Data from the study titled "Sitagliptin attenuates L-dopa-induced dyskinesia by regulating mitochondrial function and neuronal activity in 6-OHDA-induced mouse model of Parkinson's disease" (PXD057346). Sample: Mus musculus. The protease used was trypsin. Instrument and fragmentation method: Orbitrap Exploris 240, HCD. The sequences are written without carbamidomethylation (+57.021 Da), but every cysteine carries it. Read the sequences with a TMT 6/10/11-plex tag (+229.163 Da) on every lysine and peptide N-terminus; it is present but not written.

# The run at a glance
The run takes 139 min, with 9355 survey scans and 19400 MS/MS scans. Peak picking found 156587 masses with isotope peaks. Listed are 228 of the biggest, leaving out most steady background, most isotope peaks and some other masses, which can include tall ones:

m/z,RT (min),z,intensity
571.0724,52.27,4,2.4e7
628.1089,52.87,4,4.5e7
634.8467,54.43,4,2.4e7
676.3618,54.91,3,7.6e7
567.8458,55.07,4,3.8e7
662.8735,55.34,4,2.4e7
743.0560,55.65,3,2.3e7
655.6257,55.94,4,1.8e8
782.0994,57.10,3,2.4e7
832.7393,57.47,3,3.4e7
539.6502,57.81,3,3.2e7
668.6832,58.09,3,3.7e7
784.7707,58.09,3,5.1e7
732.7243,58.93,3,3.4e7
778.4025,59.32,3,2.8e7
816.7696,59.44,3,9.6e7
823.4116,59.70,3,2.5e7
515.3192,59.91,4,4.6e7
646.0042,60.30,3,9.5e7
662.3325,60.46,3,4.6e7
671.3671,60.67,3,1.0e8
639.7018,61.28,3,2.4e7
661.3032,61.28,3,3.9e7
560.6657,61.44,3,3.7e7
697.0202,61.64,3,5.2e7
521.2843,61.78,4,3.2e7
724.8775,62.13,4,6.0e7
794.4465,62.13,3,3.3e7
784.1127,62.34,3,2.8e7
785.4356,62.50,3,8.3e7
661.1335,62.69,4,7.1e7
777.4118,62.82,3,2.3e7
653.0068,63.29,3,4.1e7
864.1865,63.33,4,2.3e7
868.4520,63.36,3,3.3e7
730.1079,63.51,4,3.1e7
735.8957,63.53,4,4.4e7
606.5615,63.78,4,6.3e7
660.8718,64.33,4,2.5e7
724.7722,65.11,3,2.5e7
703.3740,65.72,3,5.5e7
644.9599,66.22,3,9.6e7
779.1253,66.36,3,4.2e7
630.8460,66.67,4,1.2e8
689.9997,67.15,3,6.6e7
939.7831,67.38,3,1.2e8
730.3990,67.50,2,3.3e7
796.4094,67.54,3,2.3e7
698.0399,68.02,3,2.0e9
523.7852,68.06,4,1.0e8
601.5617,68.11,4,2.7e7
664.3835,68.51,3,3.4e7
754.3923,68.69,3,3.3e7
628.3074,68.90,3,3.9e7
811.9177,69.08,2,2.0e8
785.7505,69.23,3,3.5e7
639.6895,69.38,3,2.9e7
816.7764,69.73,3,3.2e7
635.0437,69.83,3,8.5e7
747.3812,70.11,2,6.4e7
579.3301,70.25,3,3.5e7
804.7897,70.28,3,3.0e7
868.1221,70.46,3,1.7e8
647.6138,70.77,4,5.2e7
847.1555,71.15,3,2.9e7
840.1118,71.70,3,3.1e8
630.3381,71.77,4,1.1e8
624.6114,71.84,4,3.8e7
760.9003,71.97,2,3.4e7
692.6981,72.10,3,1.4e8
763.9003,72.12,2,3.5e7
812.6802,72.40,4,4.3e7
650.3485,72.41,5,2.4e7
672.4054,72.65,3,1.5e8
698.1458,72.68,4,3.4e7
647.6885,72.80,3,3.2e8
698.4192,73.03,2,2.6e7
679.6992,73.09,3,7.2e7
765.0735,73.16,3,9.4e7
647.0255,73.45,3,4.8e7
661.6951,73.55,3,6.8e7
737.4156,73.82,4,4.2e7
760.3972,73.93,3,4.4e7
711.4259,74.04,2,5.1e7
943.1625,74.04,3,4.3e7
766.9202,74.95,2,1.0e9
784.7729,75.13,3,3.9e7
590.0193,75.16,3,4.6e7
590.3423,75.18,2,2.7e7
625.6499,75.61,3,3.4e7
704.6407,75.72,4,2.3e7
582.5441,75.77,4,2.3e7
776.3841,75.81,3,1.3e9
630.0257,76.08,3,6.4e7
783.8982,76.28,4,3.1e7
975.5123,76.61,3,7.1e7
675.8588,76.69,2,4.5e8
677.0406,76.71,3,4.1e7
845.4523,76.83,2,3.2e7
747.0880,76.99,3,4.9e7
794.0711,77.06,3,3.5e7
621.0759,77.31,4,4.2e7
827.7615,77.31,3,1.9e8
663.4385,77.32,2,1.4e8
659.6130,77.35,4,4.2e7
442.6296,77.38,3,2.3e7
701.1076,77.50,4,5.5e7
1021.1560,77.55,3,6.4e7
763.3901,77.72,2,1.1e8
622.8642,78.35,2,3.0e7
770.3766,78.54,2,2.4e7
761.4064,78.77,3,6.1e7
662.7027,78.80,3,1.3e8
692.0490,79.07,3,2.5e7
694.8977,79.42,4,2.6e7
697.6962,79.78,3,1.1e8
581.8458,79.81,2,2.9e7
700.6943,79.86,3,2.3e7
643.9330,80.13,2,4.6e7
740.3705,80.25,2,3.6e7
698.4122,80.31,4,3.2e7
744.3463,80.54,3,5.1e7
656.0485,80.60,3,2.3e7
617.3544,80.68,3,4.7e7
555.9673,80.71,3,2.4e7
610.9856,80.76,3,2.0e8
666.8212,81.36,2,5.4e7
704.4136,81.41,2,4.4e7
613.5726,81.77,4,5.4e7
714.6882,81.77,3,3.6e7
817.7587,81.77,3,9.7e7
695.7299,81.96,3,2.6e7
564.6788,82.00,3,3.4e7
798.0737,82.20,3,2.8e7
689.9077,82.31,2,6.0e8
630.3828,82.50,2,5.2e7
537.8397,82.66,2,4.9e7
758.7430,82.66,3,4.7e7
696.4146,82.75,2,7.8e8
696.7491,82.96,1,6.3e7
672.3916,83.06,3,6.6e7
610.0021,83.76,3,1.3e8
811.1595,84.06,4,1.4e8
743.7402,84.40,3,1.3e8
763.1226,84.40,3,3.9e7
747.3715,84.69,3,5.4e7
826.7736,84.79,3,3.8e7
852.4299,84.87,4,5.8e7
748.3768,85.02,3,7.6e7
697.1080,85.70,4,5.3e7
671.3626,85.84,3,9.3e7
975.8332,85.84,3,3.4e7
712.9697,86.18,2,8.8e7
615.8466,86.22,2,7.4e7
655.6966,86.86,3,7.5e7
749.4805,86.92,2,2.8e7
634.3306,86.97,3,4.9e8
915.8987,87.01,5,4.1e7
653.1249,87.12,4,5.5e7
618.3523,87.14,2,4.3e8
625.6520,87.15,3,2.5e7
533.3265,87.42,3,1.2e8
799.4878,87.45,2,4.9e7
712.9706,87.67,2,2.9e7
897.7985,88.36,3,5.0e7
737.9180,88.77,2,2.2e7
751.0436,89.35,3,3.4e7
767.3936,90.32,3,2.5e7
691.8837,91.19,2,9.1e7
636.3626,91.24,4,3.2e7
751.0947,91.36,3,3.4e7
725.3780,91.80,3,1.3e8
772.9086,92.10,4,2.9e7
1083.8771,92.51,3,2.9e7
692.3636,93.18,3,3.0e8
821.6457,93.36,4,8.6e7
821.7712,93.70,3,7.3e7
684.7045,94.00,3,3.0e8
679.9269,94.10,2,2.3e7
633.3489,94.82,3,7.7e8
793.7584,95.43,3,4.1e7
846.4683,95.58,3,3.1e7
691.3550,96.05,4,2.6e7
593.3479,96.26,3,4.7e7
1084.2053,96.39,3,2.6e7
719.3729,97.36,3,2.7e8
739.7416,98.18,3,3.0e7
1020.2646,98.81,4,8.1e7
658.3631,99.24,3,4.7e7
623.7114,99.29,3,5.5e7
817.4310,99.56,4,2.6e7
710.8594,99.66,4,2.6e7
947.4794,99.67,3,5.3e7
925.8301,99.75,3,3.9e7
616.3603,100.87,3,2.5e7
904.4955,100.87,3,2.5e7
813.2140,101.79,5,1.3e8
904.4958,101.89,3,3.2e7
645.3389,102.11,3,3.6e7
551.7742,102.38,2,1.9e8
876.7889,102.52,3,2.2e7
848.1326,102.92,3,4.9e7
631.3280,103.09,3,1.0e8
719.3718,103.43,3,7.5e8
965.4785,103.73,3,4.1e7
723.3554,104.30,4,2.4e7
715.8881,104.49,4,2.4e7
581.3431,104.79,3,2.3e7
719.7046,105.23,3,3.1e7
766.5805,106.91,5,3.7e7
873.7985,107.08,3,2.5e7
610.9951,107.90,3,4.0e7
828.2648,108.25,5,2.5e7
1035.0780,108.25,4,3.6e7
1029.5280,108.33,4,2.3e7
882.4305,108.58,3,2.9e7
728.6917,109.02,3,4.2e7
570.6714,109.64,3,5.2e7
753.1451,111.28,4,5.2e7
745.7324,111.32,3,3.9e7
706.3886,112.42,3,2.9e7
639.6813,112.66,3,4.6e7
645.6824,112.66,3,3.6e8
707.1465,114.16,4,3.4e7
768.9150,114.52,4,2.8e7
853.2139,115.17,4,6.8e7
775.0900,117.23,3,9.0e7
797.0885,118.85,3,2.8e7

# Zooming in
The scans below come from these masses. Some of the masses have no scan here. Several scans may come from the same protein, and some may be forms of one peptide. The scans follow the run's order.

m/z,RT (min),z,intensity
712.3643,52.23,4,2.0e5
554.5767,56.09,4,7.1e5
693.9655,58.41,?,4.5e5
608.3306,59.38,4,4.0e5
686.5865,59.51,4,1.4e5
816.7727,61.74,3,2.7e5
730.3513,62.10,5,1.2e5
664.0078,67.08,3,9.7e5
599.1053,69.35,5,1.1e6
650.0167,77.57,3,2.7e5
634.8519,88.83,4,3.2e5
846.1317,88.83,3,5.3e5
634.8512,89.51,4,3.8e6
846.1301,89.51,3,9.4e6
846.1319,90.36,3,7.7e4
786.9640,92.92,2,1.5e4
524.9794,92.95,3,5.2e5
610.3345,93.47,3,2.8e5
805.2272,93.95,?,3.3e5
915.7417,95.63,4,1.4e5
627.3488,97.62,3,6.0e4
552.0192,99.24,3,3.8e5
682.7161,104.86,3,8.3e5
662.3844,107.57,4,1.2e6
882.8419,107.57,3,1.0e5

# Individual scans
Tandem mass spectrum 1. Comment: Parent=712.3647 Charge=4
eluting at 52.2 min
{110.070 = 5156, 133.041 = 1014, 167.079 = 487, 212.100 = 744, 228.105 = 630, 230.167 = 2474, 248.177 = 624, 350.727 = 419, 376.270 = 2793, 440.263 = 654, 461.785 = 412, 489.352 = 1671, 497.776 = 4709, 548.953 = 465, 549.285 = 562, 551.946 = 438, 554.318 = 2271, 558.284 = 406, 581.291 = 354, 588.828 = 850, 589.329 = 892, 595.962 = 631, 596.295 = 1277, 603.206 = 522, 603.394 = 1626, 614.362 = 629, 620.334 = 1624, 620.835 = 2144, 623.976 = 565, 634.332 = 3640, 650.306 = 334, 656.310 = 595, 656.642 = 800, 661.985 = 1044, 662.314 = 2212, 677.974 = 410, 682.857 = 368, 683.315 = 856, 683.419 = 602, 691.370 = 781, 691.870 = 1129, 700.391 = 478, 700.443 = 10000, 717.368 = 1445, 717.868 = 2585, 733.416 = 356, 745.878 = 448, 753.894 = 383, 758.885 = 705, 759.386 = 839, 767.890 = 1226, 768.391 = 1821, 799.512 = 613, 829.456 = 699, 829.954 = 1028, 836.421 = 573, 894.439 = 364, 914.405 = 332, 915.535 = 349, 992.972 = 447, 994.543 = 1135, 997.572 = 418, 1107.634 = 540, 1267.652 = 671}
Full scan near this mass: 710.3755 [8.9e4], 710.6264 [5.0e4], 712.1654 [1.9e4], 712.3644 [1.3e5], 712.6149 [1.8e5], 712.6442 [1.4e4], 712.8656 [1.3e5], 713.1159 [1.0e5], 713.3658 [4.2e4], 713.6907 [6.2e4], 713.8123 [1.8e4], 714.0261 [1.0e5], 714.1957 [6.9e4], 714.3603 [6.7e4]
Matches:
1. KYEDICPS[-18.0106]THNM[+15.9949]DVPNIK	80%
2. KYEDICPST[-18.0106]HNM[+15.9949]DVPNIK	10%
The peaks do not settle the modification site.
Peak labels (best match): y4 = 700.44; H immonium = 110.07; b4^2 = 497.78; b6^2 = 634.33; y1 = 376.27; whole tag = 230.17; b5^2 = 554.32; b9^2 isotope = 768.39; y2 = 489.35; y3 = 603.39; b8^2 = 717.37; b11^3 isotope = 596.30; b9^2 = 767.89; b4 = 994.54; C(cam) immonium = 133.04; b13^3 = 683.32; b9-H2O^2 isotope = 759.39; y15^3 = 656.64; int PN = 212.10; b9-H2O^2 = 758.89; b6 = 1267.65; b3^2 = 440.26; b11^3 = 595.96; y5 = 799.51; y4-NH3 = 683.42; b10^2 = 836.42; b5 = 1107.63; int PS[-18.0106] = 167.08; y4^2 = 350.73; y7-CH4SO = 997.57; b7^2 = 682.86

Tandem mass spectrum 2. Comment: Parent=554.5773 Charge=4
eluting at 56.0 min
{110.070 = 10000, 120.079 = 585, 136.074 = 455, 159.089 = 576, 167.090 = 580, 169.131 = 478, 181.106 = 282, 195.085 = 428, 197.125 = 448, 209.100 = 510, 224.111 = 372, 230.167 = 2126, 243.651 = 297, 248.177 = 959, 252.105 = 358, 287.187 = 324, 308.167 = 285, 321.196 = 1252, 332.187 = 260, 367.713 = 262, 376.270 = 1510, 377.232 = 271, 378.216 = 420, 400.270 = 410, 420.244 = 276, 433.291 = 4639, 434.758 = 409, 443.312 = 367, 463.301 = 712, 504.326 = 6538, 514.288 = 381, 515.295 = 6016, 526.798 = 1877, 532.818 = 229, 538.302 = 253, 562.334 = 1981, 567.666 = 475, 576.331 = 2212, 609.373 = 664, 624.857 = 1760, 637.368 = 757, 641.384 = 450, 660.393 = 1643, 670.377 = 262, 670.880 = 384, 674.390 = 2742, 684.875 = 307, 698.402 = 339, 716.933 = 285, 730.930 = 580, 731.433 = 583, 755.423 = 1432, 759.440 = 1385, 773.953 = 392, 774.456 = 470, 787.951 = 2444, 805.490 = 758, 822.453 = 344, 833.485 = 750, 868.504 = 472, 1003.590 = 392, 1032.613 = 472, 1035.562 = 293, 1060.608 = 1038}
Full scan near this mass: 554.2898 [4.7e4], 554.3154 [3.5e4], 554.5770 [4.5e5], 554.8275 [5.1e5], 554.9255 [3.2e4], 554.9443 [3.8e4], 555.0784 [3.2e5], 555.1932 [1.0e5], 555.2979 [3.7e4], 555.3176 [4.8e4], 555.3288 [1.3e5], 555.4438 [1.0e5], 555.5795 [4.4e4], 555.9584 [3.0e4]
Matches:
1. GLDPARVNVPVIGGHAGK	99%
Peak labels: H immonium = 110.07; y3 = 504.33; b3 = 515.30; y2 = 433.29; b11^2 = 674.39; b14^2 = 787.95; b9^2 = 576.33; whole tag = 230.17; b8^2 = 526.80; b10^2 = 624.86; y1 = 376.27; y6 = 755.42; b13^2 = 759.44; y4^2 = 321.20; int PARVNV = 637.37; b12^2 isotope = 731.43; b12^2 = 730.93; int GH-CO = 167.09; int HA = 209.10; int VP-CO = 169.13; y15^3 = 567.67; y7 = 868.50; y4 = 641.38; int VP = 197.13; int GH = 195.09; y6^2 = 378.22; b2 = 400.27; y7^2 = 434.76; int GGH = 252.11; b6-NH3 = 822.45; y5 = 698.40; b1 = 287.19; b8-NH3 = 1035.56; int HA-CO = 181.11; b6^2 = 420.24; int PARVN = 538.30; y9^2 = 532.82

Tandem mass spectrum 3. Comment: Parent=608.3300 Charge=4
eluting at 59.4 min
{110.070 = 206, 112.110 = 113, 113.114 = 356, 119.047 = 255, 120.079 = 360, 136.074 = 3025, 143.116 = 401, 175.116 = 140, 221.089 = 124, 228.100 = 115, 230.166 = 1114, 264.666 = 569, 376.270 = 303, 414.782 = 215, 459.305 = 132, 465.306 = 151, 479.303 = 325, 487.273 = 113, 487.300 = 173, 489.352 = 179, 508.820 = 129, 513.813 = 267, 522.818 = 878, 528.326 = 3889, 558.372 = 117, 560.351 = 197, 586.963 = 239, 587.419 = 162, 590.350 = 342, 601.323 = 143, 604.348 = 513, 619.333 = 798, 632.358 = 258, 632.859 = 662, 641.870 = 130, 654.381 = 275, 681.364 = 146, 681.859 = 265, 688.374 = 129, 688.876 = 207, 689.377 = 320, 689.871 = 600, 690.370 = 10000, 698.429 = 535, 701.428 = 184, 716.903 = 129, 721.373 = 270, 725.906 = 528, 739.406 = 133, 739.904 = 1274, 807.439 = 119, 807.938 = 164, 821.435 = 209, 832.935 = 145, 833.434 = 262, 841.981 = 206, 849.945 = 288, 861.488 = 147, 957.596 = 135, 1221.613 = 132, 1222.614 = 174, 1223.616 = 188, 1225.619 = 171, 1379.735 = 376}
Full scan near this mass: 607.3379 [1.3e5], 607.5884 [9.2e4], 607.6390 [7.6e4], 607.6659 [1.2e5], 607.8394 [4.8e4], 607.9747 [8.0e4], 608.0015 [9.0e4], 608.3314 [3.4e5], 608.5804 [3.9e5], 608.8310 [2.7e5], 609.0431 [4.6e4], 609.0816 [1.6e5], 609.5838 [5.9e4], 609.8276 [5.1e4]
Matches:
1. KIQESYGDVYGICT[-18.0106]K	90%
Peak labels: b8^2 = 690.37; Y immonium = 136.07; b9^2 = 739.90; whole tag = 230.17; b5^2 = 522.82; y3 = 619.33; b7^2 = 632.86; b6^2 = 604.35; b8 = 1379.74; b4^2 = 479.30; y1 = 376.27; b11^2 = 849.95; b5-H2O^2 = 513.81; b8-NH3^2 = 681.86; b3^2 = 414.78; b10^2 = 821.44; y9 = 1223.62; b1 = 587.42; b8-H2O^2 = 681.36; y3-H2O = 601.32; b4 = 957.60; y2 = 459.31; int YG = 221.09

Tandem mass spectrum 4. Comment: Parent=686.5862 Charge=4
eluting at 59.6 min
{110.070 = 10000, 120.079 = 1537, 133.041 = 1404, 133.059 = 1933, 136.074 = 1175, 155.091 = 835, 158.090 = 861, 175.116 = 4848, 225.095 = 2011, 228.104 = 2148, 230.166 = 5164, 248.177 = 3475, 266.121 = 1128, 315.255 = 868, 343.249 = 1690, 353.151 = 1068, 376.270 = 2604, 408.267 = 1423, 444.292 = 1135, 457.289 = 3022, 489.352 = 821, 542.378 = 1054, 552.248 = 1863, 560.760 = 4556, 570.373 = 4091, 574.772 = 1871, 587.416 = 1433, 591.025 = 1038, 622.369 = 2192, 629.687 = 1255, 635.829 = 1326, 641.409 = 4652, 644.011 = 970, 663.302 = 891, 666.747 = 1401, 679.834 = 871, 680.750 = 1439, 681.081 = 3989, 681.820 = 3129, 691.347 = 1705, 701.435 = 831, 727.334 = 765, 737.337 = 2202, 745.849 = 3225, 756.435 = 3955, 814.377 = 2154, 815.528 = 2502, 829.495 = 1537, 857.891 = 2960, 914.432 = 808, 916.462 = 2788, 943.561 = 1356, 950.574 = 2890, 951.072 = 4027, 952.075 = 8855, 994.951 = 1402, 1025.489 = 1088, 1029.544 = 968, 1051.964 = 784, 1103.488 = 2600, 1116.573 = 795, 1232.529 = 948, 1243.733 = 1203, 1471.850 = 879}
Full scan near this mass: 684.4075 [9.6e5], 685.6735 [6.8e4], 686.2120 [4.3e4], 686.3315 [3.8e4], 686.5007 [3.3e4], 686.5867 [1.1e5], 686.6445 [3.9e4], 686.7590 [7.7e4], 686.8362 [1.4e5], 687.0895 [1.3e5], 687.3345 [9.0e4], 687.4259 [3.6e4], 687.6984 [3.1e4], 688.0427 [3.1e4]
Matches:
1. INLAN[+0.9840]CISHQIEPANREFCAR	99%
Peak labels: H immonium = 110.07; whole tag = 230.17; y1 = 175.12; b4 = 641.41; y9^2 = 560.76; b3 = 570.37; b5 = 756.44; y12^2 = 745.85; y11^2 = 681.82; b2 = 457.29; y14^2 = 857.89; b6 = 916.46; y9-NH3 = 1103.49; y12-NH3^2 = 737.34; y13^2 = 814.38; int SH = 225.10; y9-NH3^2 = 552.25; b10^2 = 691.35; b1 = 343.25; F immonium = 120.08; C(cam) immonium = 133.04; int HQ = 266.12; int SHQ = 353.15; a3 = 542.38; b7 = 1029.54; y10-NH3 = 1232.53; y16^3 = 663.30; a1 = 315.26; y1-NH3 = 158.09; y15^2 = 914.43; b8 = 1116.57; y17^2 = 1051.96

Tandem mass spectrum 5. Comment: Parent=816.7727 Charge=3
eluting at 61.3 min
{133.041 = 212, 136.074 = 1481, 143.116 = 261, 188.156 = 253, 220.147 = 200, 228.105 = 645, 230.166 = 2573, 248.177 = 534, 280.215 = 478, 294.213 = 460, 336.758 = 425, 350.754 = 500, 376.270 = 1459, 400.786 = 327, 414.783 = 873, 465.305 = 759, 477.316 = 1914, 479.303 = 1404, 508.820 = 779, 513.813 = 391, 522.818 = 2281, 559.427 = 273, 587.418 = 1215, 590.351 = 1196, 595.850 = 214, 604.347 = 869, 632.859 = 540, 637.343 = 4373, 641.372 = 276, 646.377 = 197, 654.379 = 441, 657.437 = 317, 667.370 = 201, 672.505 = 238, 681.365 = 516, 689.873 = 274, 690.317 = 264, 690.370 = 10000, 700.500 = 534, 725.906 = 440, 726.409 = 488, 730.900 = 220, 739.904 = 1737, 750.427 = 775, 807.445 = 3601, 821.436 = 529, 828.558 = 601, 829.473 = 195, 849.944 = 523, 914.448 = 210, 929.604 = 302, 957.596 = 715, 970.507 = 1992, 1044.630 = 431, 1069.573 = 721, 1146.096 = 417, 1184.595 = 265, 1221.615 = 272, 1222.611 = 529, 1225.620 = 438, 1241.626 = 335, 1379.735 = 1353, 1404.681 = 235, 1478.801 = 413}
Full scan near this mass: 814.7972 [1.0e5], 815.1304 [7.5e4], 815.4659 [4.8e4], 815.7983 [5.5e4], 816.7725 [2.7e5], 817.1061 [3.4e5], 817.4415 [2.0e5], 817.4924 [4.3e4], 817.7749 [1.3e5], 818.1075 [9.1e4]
Compared with scan 3, this peptide measures about 18.01 Da heavier. Shared peaks include scan 3's b6^2, b7^2, b8, b8^2, b9^2, b10^2, b11^2 and y1. Shifted by that mass: that scan's y2 to 477.32, y3 to 637.34, y9 to 1241.63.
Matches:
1. KIQESYGDVYGICTK	99%
Peak labels: b8^2 = 690.37; y3 = 637.34; y5 = 807.45; whole tag = 230.17; b5^2 = 522.82; y6 = 970.51; y2 = 477.32; b9^2 = 739.90; Y immonium = 136.07; y1 = 376.27; b4^2 = 479.30; b8 = 1379.74; b1 = 587.42; b3^2 = 414.78; b6^2 = 604.35; y4 = 750.43; y7 = 1069.57; b4 = 957.60; b3 = 828.56; b7^2 = 632.86; b2 = 700.50; b10^2 = 821.44; b11^2 = 849.94; b8-H2O^2 = 681.37; b2^2 = 350.75; b1^2 = 294.21; b5 = 1044.63; b9 = 1478.80; b5-H2O^2 = 513.81; y9 = 1241.63; a4 = 929.60; a1 = 559.43; y8 = 1184.60; a2 = 672.51; y10 = 1404.68; b9-H2O^2 = 730.90; C(cam) immonium = 133.04

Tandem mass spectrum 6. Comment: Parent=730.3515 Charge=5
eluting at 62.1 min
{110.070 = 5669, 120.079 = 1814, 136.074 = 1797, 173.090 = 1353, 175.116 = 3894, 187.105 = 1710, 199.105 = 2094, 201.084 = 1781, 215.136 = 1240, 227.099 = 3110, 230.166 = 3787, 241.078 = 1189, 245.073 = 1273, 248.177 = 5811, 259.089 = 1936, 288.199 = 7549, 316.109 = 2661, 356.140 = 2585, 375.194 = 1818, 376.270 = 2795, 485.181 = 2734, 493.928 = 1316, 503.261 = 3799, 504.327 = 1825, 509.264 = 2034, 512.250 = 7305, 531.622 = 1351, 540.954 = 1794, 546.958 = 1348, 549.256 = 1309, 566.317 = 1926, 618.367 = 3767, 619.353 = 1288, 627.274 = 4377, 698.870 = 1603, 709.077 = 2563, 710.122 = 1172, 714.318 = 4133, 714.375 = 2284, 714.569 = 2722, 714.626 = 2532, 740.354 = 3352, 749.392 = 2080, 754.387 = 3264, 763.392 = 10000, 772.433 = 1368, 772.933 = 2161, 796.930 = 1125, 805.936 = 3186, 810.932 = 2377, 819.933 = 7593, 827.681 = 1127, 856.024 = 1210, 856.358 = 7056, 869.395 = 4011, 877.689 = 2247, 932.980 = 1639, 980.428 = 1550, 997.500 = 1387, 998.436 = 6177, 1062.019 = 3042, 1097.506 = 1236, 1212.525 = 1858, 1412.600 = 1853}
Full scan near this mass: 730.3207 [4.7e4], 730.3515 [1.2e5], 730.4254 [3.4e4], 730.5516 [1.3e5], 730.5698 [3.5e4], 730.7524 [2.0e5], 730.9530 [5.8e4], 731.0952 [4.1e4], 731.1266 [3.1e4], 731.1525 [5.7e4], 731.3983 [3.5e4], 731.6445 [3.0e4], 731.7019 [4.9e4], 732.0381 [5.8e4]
Matches:
1. EAGHGTQKEEIPEEELAEDVEEIDHAER	99%
Peak labels: b10^2 = 763.39; b11^2 = 819.93; y4 = 512.25; y8 = 998.44; H immonium = 110.07; y5 = 627.27; y7 = 869.40; y1 = 175.12; whole tag = 230.17; y6 = 740.35; b10-H2O^2 = 754.39; int PE = 227.10; b15^2 = 1062.02; int PEEE = 485.18; int AED = 316.11; int PEE = 356.14; b11-H2O^2 = 810.93; int PE-CO = 199.11; b10^3 = 509.26; int EE = 259.09; y10 = 1212.53; y12 = 1412.60; y3 = 375.19; int AE = 201.08; b13^2 = 932.98; b9^2 = 698.87; y8-H2O = 980.43; b14^2 = 997.50; int AE-CO = 173.09; b11^3 = 546.96; y9^2 = 549.26; int ED = 245.07; y9 = 1097.51; int EE-H2O = 241.08

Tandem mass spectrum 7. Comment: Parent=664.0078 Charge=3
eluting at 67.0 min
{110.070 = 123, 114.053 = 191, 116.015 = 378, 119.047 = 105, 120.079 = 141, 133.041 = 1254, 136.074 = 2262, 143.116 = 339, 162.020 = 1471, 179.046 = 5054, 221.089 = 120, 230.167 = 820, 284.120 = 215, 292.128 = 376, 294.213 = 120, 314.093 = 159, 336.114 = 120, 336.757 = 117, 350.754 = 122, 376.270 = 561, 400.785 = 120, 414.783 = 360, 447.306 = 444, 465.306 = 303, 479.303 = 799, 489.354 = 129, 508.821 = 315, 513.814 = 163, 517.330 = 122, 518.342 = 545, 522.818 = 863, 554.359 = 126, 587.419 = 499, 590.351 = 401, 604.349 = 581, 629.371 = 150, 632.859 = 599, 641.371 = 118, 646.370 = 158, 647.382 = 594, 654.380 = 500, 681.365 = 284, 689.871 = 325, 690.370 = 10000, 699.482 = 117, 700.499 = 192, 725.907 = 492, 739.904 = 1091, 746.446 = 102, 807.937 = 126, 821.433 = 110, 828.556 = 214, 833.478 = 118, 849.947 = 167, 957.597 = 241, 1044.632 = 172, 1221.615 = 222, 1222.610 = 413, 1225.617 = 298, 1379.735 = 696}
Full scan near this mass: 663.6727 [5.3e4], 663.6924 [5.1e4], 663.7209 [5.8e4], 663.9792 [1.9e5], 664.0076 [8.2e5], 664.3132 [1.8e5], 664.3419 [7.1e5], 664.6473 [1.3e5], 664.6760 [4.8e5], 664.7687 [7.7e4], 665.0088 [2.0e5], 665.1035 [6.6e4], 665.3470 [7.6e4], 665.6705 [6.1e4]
Compared with scan 5, the neutral mass is about 458.29 Da lighter. The peaks in common include that scan's b5^2, b6^2, b7^2, b8, b8^2, b9^2, b10^2 and b11^2. Moved by the same mass: that scan's y3 to 179.05 (y1 here), y4 to 292.13 (y2 here).
Matches:
1. KIQESYGDVYGIC	99%
Peak labels: b8^2 = 690.37; y1 = 179.05; Y immonium = 136.07; C(cam) immonium = 133.04; b9^2 = 739.90; b5^2 = 522.82; whole tag = 230.17; b4^2 = 479.30; b8 = 1379.74; b7^2 = 632.86; b6^2 = 604.35; b1 = 587.42; y2 = 292.13; b3^2 = 414.78; b8-H2O^2 = 681.37; b4 = 957.60; b3 = 828.56; b2 = 700.50; b5 = 1044.63; b11^2 = 849.95; b5-H2O^2 = 513.81; b2^2 = 350.75; int YG = 221.09; b1^2 = 294.21; int YGD = 336.11; b10^2 = 821.43

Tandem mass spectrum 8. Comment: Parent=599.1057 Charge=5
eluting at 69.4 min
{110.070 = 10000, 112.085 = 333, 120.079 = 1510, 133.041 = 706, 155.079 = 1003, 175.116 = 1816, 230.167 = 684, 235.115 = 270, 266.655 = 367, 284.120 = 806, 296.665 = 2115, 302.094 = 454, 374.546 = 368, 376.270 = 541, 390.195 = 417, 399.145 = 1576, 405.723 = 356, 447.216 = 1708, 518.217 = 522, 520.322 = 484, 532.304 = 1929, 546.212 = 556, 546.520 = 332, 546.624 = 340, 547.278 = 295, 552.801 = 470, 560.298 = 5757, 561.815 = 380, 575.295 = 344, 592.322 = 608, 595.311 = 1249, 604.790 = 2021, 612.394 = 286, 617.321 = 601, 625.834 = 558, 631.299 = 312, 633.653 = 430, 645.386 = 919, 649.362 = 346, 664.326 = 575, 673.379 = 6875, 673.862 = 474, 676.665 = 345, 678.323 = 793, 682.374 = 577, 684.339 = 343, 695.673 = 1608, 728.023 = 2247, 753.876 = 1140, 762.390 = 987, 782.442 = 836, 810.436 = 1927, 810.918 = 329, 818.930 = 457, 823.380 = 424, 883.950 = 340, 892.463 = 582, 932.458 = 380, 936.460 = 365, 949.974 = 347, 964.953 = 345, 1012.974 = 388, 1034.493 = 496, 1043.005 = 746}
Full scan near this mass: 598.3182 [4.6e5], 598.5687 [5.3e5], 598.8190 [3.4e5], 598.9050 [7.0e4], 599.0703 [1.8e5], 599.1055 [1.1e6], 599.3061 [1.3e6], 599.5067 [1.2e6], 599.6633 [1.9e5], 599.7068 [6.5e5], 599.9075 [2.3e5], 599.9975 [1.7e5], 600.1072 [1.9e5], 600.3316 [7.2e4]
Matches:
1. CGILHPGEDFLCLEGKDFNRR	99%
Peak labels: H immonium = 110.07; b4 = 673.38; b3 = 560.30; y16^3 = 728.02; y4^2 = 296.67; b9^2 = 604.79; a3 = 532.30; b5 = 810.44; y1 = 175.12; b2 = 447.22; y15^3 = 695.67; int PGED = 399.15; F immonium = 120.08; y12^3 = 595.31; y10-NH3^2 = 753.88; int PG = 155.08; y10^2 = 762.39; a4 = 645.39; a5 = 782.44; int PGE = 284.12; b10^2 = 678.32; y15^2 = 1043.01; C(cam) immonium = 133.04; whole tag = 230.17; y4 = 592.32; y8-NH3^2 = 617.32; y12^2 = 892.46; y9^2 = 682.37; y8^2 = 625.83; int PGEDF = 546.21; y15-NH3^2 = 1034.49; y9-NH3^2 = 673.86; y7-NH3^2 = 552.80; y11^2 = 818.93; int GED = 302.09; y13^3 = 633.65; b1 = 390.20; y7^3 = 374.55; b5^2 = 405.72; y13^2 = 949.97; y14^3 = 676.67; y4-NH3 = 575.30; y12-NH3^2 = 883.95; R-NH3 immonium = 112.09; b8^2 = 547.28; int HP = 235.12

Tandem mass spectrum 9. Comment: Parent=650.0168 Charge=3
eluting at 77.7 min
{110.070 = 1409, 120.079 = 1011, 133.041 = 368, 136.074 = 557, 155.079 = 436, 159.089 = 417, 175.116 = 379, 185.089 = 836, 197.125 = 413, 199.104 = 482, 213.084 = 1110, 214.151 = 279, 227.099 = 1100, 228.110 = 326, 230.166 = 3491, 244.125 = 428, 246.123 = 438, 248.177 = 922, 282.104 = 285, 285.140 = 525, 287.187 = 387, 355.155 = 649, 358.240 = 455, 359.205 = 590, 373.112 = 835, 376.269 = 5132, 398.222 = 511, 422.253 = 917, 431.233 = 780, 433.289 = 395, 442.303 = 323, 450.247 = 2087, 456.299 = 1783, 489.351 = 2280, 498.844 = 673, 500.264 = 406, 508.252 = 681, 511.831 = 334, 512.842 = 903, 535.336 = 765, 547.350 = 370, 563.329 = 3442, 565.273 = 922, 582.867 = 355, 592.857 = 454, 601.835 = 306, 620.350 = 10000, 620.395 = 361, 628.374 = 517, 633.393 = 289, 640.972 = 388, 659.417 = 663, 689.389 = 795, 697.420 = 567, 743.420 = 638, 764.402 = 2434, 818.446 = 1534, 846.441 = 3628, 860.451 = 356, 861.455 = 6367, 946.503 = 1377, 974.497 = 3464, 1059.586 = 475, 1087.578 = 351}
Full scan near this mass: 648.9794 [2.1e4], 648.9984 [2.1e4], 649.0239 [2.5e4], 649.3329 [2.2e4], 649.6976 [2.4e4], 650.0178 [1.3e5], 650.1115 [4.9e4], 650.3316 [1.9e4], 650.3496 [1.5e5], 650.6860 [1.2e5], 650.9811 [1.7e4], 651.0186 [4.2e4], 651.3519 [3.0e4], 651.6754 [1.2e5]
Matches:
1. GYLGPEQLPDCLK	99%
Peak labels: b4 = 620.35; y5 = 861.46; y1 = 376.27; b6 = 846.44; whole tag = 230.17; b7 = 974.50; b3 = 563.33; y4 = 764.40; y2 = 489.35; b2 = 450.25; a6 = 818.45; a7 = 946.50; int PD = 213.08; int PE = 227.10; a2 = 422.25; int PD-CO = 185.09; int PDC = 373.11; y5^2 = 431.23; a3 = 535.34; int PEQ = 355.16; Y immonium = 136.07; int PE-CO = 199.10; a8 = 1059.59; int GP = 155.08; y11^3 = 500.26; b1 = 287.19; C(cam) immonium = 133.04; b8 = 1087.58

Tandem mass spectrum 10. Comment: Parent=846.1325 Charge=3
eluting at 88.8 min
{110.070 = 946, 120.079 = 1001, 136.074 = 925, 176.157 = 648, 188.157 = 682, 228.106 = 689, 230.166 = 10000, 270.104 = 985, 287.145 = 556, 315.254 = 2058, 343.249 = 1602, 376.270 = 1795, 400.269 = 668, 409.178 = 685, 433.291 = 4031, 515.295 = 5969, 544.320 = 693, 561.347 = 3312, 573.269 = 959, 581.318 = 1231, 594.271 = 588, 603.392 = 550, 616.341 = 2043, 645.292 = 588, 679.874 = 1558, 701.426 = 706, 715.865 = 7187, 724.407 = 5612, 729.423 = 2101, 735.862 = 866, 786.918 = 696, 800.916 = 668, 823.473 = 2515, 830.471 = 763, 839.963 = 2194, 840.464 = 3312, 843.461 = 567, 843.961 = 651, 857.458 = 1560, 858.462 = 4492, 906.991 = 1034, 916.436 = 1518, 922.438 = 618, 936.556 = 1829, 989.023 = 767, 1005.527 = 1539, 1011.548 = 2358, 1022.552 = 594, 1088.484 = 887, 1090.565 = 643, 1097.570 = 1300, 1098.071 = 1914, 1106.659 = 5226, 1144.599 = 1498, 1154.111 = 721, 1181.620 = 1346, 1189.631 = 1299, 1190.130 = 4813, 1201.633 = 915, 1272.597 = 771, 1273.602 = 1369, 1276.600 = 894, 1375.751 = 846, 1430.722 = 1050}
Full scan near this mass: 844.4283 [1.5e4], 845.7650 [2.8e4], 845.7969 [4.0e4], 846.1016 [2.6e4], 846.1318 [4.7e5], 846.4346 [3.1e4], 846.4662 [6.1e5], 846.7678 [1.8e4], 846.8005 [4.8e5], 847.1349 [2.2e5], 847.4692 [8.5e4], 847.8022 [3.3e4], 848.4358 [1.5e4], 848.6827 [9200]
Matches:
1. IGDTIEFRGPN[+0.9840]GLLVYQGK	99%
Peak labels: whole tag = 230.17; b11^2 = 715.87; b3 = 515.30; y4 = 724.41; y8 = 1106.66; b6 = 858.46; y2 = 433.29; y3 = 561.35; y13^2 isotope = 840.46; y5 = 823.47; y16^2 = 1011.55; y13^2 = 839.96; b5 = 729.42; a1 = 315.25; b4 = 616.34; y18^2 isotope = 1098.07; y6 = 936.56; y1 = 376.27; b1 = 343.25; b14^2 = 857.46; y11-NH3^2 = 679.87; b7 = 1005.53; b8-NH3 = 1144.60; y18^2 = 1097.57; b8^2 = 581.32; b11 = 1430.72; b15^2 = 906.99; F immonium = 120.08; int GPN[+0.9840] = 270.10; Y immonium = 136.07; b12-NH3^2 = 735.86; y11 = 1375.75; a6 = 830.47; a5 = 701.43; y3-NH3 = 544.32; b13^2 = 800.92; b2 = 400.27

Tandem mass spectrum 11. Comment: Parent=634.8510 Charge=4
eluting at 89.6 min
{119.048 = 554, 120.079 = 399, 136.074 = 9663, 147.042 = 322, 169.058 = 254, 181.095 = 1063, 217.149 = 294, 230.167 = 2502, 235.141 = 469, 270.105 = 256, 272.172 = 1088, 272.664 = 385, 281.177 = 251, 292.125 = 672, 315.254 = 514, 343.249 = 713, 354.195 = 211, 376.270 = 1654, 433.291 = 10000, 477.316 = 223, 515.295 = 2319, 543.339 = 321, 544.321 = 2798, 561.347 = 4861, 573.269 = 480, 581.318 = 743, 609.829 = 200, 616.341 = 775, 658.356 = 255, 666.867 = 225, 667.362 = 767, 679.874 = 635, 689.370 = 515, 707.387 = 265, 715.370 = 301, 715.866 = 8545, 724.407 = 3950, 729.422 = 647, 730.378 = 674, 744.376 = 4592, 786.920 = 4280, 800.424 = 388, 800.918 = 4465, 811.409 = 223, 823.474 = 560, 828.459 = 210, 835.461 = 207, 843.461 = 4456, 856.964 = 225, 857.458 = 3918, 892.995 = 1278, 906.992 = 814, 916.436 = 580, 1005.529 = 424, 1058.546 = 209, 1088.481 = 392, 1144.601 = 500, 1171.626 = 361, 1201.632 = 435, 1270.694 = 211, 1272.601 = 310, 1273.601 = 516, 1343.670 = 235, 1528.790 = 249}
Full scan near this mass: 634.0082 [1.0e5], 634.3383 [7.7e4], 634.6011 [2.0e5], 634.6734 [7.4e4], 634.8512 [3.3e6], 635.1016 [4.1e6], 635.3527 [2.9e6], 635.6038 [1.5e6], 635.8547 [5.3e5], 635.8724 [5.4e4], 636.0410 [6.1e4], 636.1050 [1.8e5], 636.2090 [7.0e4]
The same neutral mass as scan 10, at another charge. Recurring here: scan 10's b13^2, b14^2, b15^2, y1, y2, y3, y4 and y5.
Matches:
1. IGDTIEFRGPN[+0.9840]GLLVYQGK	98%
Peak labels: y2 = 433.29; Y immonium = 136.07; b11^2 = 715.87; y3 = 561.35; b12^2 = 744.38; b13^2 = 800.92; y4 = 724.41; b14^2 = 857.46; y3-NH3 = 544.32; whole tag = 230.17; b3 = 515.30; y1 = 376.27; b15^2 = 906.99; b4 = 616.34; b8^2 = 581.32; b1 = 343.25; int YQ = 292.13; b5 = 729.42; y11-NH3^2 = 679.87; y5 = 823.47; a1 = 315.25; b8-NH3 = 1144.60; b9-NH3 = 1201.63; b7 = 1005.53; F immonium = 120.08; y3-NH3^2 = 272.66; y3-H2O = 543.34; y2^2 = 217.15; y4-NH3 = 707.39; int GPN[+0.9840] = 270.11; b10^2 = 658.36; y3^2 = 281.18; y4-NH3^2 = 354.20; b9^2 = 609.83

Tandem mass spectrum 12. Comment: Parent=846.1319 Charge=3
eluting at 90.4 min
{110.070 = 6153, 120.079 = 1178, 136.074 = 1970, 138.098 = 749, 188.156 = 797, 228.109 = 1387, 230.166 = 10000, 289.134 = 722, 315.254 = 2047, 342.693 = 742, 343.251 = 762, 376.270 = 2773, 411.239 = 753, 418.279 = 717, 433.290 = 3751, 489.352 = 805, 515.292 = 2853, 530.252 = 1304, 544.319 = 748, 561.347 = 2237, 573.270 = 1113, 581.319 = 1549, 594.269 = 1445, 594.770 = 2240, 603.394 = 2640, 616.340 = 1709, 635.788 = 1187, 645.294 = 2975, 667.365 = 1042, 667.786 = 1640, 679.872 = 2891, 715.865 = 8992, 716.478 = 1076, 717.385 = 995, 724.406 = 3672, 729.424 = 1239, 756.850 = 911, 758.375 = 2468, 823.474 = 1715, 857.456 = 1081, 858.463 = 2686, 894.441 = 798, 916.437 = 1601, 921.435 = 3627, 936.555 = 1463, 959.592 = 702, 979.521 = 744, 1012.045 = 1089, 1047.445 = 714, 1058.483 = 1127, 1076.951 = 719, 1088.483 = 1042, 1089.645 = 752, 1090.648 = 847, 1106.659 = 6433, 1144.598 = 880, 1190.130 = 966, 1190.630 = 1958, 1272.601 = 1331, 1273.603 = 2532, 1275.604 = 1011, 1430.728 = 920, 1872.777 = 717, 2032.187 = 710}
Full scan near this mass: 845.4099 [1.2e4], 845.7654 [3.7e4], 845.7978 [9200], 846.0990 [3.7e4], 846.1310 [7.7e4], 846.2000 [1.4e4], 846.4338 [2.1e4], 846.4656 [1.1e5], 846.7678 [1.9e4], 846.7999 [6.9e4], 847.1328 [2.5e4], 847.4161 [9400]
The same neutral mass as scan 11, at another charge. Shared peaks include scan 11's b8^2, b11^2, b14^2, y1, y2, y3, y4 and y5.
Matches:
1. IGDTIEFRGPN[+0.9840]GLLVYQGK	90%
Peak labels: whole tag = 230.17; b11^2 = 715.87; y8 = 1106.66; y2 = 433.29; y4 = 724.41; y11-NH3^2 = 679.87; b3 = 515.29; y1 = 376.27; b6 = 858.46; y3 = 561.35; a1 = 315.25; Y immonium = 136.07; y5 = 823.47; b4 = 616.34; b8^2 = 581.32; y6 = 936.56; b5 = 729.42; F immonium = 120.08; b14^2 = 857.46; b11 = 1430.73; b8-NH3 = 1144.60; b1 = 343.25; y3-NH3 = 544.32; b16-H2O^2 = 979.52

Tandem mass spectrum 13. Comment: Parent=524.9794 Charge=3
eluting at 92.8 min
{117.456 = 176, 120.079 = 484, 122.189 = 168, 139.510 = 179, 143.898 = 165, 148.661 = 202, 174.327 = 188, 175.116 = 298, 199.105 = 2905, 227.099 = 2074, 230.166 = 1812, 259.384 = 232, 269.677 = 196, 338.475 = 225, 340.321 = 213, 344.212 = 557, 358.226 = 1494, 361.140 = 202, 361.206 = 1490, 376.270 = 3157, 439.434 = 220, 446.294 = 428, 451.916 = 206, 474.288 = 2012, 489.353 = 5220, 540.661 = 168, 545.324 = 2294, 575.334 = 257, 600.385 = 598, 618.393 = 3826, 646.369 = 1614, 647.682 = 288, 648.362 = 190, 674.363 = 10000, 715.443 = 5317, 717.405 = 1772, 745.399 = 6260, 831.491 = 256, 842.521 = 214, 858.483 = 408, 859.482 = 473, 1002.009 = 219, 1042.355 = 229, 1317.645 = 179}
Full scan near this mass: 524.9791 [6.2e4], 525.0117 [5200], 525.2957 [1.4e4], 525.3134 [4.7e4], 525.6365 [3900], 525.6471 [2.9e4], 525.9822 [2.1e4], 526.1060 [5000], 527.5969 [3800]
Matches:
1. MIAEAIPELK	99%
Peak labels: b4 = 674.36; b5 = 745.40; y4 = 715.44; y2 = 489.35; y3 = 618.39; y1 = 376.27; int PE-CO = 199.11; b3 = 545.32; int PE = 227.10; b2 = 474.29; whole tag = 230.17; a5 = 717.41; a4 = 646.37; y4^2 = 358.23; b1 = 361.21; y3-H2O = 600.39; a2 = 446.29; b6 = 858.48

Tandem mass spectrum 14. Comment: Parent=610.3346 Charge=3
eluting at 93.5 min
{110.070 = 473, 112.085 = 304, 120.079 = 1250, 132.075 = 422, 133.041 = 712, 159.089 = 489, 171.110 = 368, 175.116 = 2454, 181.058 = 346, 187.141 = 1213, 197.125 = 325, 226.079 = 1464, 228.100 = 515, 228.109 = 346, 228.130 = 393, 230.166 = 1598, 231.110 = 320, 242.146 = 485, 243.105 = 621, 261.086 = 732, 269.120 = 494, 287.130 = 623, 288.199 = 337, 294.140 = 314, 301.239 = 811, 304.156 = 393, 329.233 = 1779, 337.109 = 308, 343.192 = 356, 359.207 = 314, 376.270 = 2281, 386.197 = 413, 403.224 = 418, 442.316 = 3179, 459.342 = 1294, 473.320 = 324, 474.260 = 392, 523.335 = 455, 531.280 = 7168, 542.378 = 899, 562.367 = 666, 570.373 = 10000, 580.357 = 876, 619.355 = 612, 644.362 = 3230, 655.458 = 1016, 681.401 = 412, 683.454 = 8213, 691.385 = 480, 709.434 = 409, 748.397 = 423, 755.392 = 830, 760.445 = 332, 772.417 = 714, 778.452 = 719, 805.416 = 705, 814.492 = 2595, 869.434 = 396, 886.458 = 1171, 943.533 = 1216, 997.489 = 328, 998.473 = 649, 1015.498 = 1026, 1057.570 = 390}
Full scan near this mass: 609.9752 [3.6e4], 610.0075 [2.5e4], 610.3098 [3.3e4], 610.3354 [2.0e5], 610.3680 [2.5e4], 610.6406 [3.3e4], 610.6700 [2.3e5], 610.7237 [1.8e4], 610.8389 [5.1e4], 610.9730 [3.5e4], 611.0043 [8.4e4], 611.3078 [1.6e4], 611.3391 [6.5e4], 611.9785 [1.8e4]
Matches:
1. VLQLMENQIGAVER	99%
Peak labels: b3 = 570.37; b4 = 683.45; y5 = 531.28; y6 = 644.36; b2 = 442.32; b5 = 814.49; y1 = 175.12; b1 = 329.23; whole tag = 230.17; b6 = 943.53; y8 = 886.46; y9 = 1015.50; a4 = 655.46; a3 = 542.38; y7-NH3 = 755.39; a1 = 301.24; int ME = 261.09; y7 = 772.42; y9-NH3 = 998.47; y2-NH3 = 287.13; int NQ = 243.11; int LQ = 242.15; y3 = 403.22; y3-NH3 = 386.20; y8-NH3 = 869.43; int GAV = 228.13; y2 = 304.16; y4 = 474.26; b7 = 1057.57; int IG = 171.11; y9-H2O = 997.49; R-NH3 immonium = 112.09

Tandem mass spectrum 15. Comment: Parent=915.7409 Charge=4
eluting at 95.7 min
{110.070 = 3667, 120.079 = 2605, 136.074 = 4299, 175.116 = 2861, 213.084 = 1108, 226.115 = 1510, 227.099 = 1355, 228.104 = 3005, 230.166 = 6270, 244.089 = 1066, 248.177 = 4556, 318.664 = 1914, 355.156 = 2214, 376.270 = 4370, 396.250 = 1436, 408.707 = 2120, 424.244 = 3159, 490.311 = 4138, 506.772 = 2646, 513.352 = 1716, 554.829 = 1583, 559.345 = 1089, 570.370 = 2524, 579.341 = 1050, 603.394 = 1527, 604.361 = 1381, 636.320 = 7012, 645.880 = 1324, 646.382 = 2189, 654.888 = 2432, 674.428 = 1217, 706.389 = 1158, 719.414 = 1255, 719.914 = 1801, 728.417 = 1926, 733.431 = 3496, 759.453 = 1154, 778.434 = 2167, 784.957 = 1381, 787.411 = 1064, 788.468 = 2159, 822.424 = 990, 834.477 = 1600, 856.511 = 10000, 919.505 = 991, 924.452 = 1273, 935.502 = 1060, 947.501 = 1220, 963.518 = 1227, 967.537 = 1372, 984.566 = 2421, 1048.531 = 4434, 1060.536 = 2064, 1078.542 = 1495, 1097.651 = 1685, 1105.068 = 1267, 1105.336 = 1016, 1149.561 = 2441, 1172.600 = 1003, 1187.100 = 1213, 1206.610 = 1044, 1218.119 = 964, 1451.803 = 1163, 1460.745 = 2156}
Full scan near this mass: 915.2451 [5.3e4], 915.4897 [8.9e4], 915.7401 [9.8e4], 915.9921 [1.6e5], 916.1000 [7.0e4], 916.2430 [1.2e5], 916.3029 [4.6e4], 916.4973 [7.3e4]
Matches:
1. GHPDPTLPQPQRLQWDLPEQIQPSISLALR	90%
Peak labels: y8 = 856.51; b4 = 636.32; whole tag = 230.17; b16^2 = 1048.53; H immonium = 110.07; b2 = 424.24; y1 = 175.12; y9 = 984.57; int PEQ = 355.16; b6-H2O^2 = 408.71; b4^2 = 318.66; y10 = 1097.65; a2 = 396.25; y9-NH3 = 967.54; b17^2 = 1105.07; b7 = 947.50; y13 = 1451.80; y7 = 759.45; y5 = 559.35; b9 = 1172.60; a7 = 919.51; b19^2 = 1218.12

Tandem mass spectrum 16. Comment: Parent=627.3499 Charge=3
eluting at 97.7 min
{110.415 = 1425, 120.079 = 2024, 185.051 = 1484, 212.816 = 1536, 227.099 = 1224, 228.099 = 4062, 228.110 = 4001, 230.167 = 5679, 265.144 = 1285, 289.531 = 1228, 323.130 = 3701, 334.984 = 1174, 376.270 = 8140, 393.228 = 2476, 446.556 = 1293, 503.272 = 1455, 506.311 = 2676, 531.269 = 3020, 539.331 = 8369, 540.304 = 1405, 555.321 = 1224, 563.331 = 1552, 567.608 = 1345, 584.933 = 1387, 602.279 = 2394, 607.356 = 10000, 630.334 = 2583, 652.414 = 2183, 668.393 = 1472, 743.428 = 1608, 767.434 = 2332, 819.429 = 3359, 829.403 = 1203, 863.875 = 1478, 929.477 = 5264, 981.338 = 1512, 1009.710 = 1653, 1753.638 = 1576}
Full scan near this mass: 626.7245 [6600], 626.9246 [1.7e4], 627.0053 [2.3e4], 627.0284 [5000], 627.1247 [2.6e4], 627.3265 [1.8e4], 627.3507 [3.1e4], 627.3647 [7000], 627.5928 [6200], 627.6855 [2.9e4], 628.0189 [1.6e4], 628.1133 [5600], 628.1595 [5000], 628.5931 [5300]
Matches: unidentified

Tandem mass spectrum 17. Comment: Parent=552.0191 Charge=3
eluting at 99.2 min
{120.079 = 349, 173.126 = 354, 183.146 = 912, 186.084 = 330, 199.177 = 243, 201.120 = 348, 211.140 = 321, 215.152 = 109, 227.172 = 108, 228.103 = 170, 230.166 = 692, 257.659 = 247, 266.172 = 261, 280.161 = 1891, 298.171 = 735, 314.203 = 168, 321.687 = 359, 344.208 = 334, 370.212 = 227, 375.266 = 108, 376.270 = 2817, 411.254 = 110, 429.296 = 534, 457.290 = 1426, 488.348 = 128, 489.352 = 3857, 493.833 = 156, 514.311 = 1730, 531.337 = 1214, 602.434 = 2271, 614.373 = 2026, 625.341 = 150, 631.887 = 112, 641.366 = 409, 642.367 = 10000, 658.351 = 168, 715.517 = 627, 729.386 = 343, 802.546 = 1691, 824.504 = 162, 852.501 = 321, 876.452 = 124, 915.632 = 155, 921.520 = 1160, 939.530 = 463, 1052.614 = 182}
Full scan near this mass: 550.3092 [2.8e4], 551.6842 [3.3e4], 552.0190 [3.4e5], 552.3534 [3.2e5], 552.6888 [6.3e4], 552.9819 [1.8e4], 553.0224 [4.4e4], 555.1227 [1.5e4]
Matches:
1. GGIGQPLSLLLK	99%
Peak labels: b5 = 642.37; y2 = 489.35; y1 = 376.27; y3 = 602.43; a5 = 614.37; int PLS-H2O = 280.16; b4 = 514.31; y5 = 802.55; b3 = 457.29; b8-H2O = 921.52; int PL-CO = 183.15; int PLS = 298.17; whole tag = 230.17; y4 = 715.52; a3 = 429.30; b8 = 939.53; int LS-CO = 173.13; int LS = 201.12; b2 = 344.21; int GQ = 186.08; int PL = 211.14; b7 = 852.50; int LL-CO = 199.18; b9 = 1052.61; int LSL = 314.20; a7 = 824.50; y6 = 915.63; b5-NH3 = 625.34; int PLSL = 411.25; int LL = 227.17

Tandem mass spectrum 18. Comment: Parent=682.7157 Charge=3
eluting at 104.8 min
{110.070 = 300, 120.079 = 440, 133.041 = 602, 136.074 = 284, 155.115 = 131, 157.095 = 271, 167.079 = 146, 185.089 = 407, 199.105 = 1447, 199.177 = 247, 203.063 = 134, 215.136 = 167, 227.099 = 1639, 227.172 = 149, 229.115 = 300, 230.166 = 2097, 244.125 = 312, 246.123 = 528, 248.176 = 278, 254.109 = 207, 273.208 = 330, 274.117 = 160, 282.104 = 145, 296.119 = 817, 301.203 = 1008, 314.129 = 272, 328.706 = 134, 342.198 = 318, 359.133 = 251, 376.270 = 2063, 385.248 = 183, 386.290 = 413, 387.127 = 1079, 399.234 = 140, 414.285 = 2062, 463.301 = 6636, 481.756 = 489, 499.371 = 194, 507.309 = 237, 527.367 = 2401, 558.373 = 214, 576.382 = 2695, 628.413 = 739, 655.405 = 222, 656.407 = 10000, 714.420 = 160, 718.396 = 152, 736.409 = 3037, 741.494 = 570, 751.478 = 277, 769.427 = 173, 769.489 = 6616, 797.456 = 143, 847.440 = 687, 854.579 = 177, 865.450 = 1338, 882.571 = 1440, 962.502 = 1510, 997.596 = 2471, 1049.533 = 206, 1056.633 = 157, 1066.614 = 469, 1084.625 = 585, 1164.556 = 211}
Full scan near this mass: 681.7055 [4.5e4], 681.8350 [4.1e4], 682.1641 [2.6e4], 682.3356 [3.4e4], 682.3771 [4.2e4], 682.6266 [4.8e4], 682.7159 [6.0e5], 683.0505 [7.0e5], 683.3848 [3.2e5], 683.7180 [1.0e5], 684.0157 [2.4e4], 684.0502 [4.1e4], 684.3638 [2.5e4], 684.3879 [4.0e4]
Matches:
1. ALLELIDSPECLSK	99%
Peak labels: b4 = 656.41; y2 = 463.30; b5 = 769.49; y4 = 736.41; y3 = 576.38; b7 = 997.60; b3 = 527.37; whole tag = 230.17; y1 = 376.27; b2 = 414.29; int PE = 227.10; y6 = 962.50; int PE-CO = 199.11; b6 = 882.57; y5 = 865.45; int PEC = 387.13; b1 = 301.20; int SPE-H2O = 296.12; a4 = 628.41; y5-H2O = 847.44; C(cam) immonium = 133.04; b8 = 1084.63; a5 = 741.49; int CL-CO = 246.12; y6^2 = 481.76; b8-H2O = 1066.61; a2 = 386.29; int SP = 185.09; a1 = 273.21; int LID = 342.20; int ID = 229.12; b5-H2O = 751.48; int SPE = 314.13; int SP-CO = 157.10; int LL-CO = 199.18; y3-H2O = 558.37; y8 = 1164.56; y7 = 1049.53; a3 = 499.37; a6 = 854.58; int CL = 274.12; a8 = 1056.63; y4-H2O = 718.40; int LL = 227.17; int SP-H2O = 167.08; int DS = 203.06

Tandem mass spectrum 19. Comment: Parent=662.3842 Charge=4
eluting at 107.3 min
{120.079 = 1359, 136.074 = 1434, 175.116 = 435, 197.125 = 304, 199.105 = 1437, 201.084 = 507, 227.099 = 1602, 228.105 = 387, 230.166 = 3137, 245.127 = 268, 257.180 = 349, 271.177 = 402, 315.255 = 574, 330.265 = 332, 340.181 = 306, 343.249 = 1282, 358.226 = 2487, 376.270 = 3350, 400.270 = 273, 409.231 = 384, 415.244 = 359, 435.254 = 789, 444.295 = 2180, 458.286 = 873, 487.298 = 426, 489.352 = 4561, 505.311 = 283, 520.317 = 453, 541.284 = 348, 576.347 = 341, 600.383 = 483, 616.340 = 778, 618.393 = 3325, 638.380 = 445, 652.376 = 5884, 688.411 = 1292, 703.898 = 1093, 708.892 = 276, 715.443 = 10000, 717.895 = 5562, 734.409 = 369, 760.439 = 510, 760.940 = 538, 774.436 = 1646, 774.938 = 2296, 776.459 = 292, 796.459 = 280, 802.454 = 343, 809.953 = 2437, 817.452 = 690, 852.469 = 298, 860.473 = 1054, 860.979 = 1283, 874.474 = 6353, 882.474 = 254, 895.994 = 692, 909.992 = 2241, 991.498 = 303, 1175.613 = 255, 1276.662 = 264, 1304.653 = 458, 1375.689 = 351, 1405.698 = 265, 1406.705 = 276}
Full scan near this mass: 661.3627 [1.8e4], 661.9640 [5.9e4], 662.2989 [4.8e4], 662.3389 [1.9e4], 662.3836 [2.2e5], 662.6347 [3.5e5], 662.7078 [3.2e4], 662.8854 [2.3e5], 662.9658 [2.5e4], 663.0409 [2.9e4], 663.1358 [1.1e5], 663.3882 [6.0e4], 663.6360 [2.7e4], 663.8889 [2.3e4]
Compared with scan 13, the neutral mass is about 1073.59 Da heavier. The peaks in common include that scan's y1, y2, y3, y4 and y4^2.
Matches:
1. ITPFEEKMIAEAIPELK	99%
Peak labels: y4 = 715.44; b11^2 = 874.47; b7^2 = 652.38; b8^2 = 717.90; y2 = 489.35; y1 = 376.27; y3 = 618.39; whole tag = 230.17; y4^2 = 358.23; b10^2 = 809.95; b9^2 isotope = 774.94; b12^2 = 909.99; b2 = 444.30; b9^2 = 774.44; int PE = 227.10; int TP = 199.11; F immonium = 120.08; b4 = 688.41; b1 = 343.25; int EEK = 616.34; b5 = 817.45; a1 = 315.26; int AE = 201.08; y3-H2O = 600.38; int EK = 487.30; int IPE = 340.18; int PFEEKM = 991.50; b8-H2O^2 = 708.89; int MI = 245.13

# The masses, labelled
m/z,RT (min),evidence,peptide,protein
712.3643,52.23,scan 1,KYEDICPS[-18.0106]THNM[+15.9949]DVPNIK (site uncertain),Eif5a (or a close relative)
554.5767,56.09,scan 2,GLDPARVNVPVIGGHAGK,Mdh2
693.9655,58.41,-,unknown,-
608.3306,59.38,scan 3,KIQESYGDVYGICT[-18.0106]K,Atp2b1
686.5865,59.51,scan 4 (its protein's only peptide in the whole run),INLAN[+0.9840]CISHQIEPANREFCAR,Anln (rests on one peptide)
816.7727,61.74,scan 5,KIQESYGDVYGICTK,Atp2b1
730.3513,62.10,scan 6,EAGHGTQKEEIPEEELAEDVEEIDHAER,Atp2b1
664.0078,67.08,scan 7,KIQESYGDVYGIC,Atp2b1
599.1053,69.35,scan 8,CGILHPGEDFLCLEGKDFNRR,Atp2b1
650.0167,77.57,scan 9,GYLGPEQLPDCLK,Mdh2
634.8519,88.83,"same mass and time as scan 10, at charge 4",IGDTIEFRGPN[+0.9840]GLLVYQGK,Cyb5r3
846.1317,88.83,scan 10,IGDTIEFRGPN[+0.9840]GLLVYQGK,Cyb5r3
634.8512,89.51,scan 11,IGDTIEFRGPN[+0.9840]GLLVYQGK,Cyb5r3
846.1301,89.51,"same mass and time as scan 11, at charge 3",IGDTIEFRGPN[+0.9840]GLLVYQGK,Cyb5r3
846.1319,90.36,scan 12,IGDTIEFRGPN[+0.9840]GLLVYQGK,Cyb5r3
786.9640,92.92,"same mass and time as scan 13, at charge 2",MIAEAIPELK,Mdh2
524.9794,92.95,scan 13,MIAEAIPELK,Mdh2
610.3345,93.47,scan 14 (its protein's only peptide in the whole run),VLQLMENQIGAVER,Slit1 (rests on one peptide)
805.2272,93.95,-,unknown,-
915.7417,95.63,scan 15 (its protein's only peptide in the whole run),GHPDPTLPQPQRLQWDLPEQIQPSISLALR,Cpt1c (rests on one peptide)
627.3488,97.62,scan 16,unknown,-
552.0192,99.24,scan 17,GGIGQPLSLLLK,Mdh2
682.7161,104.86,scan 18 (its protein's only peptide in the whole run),ALLELIDSPECLSK,Ranbp17 (rests on one peptide)
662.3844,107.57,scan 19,ITPFEEKMIAEAIPELK,Mdh2
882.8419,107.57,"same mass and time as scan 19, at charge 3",ITPFEEKMIAEAIPELK,Mdh2

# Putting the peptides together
- Scans 2, 9, 13, 17 and 19: 5 peptides of Malate dehydrogenase, mitochondrial (Mdh2, P08249). These scans cover residues 34-45, 79-91, 186-203 and 308-324 of its 338 residues.
- Scans 3, 5, 6, 7 and 8: 4 peptides of Plasma membrane calcium-transporting ATPase 1 (Atp2b1, G5E829). These scans cover residues 48-62, 722-742 and 1071-1098 of its 1220 residues.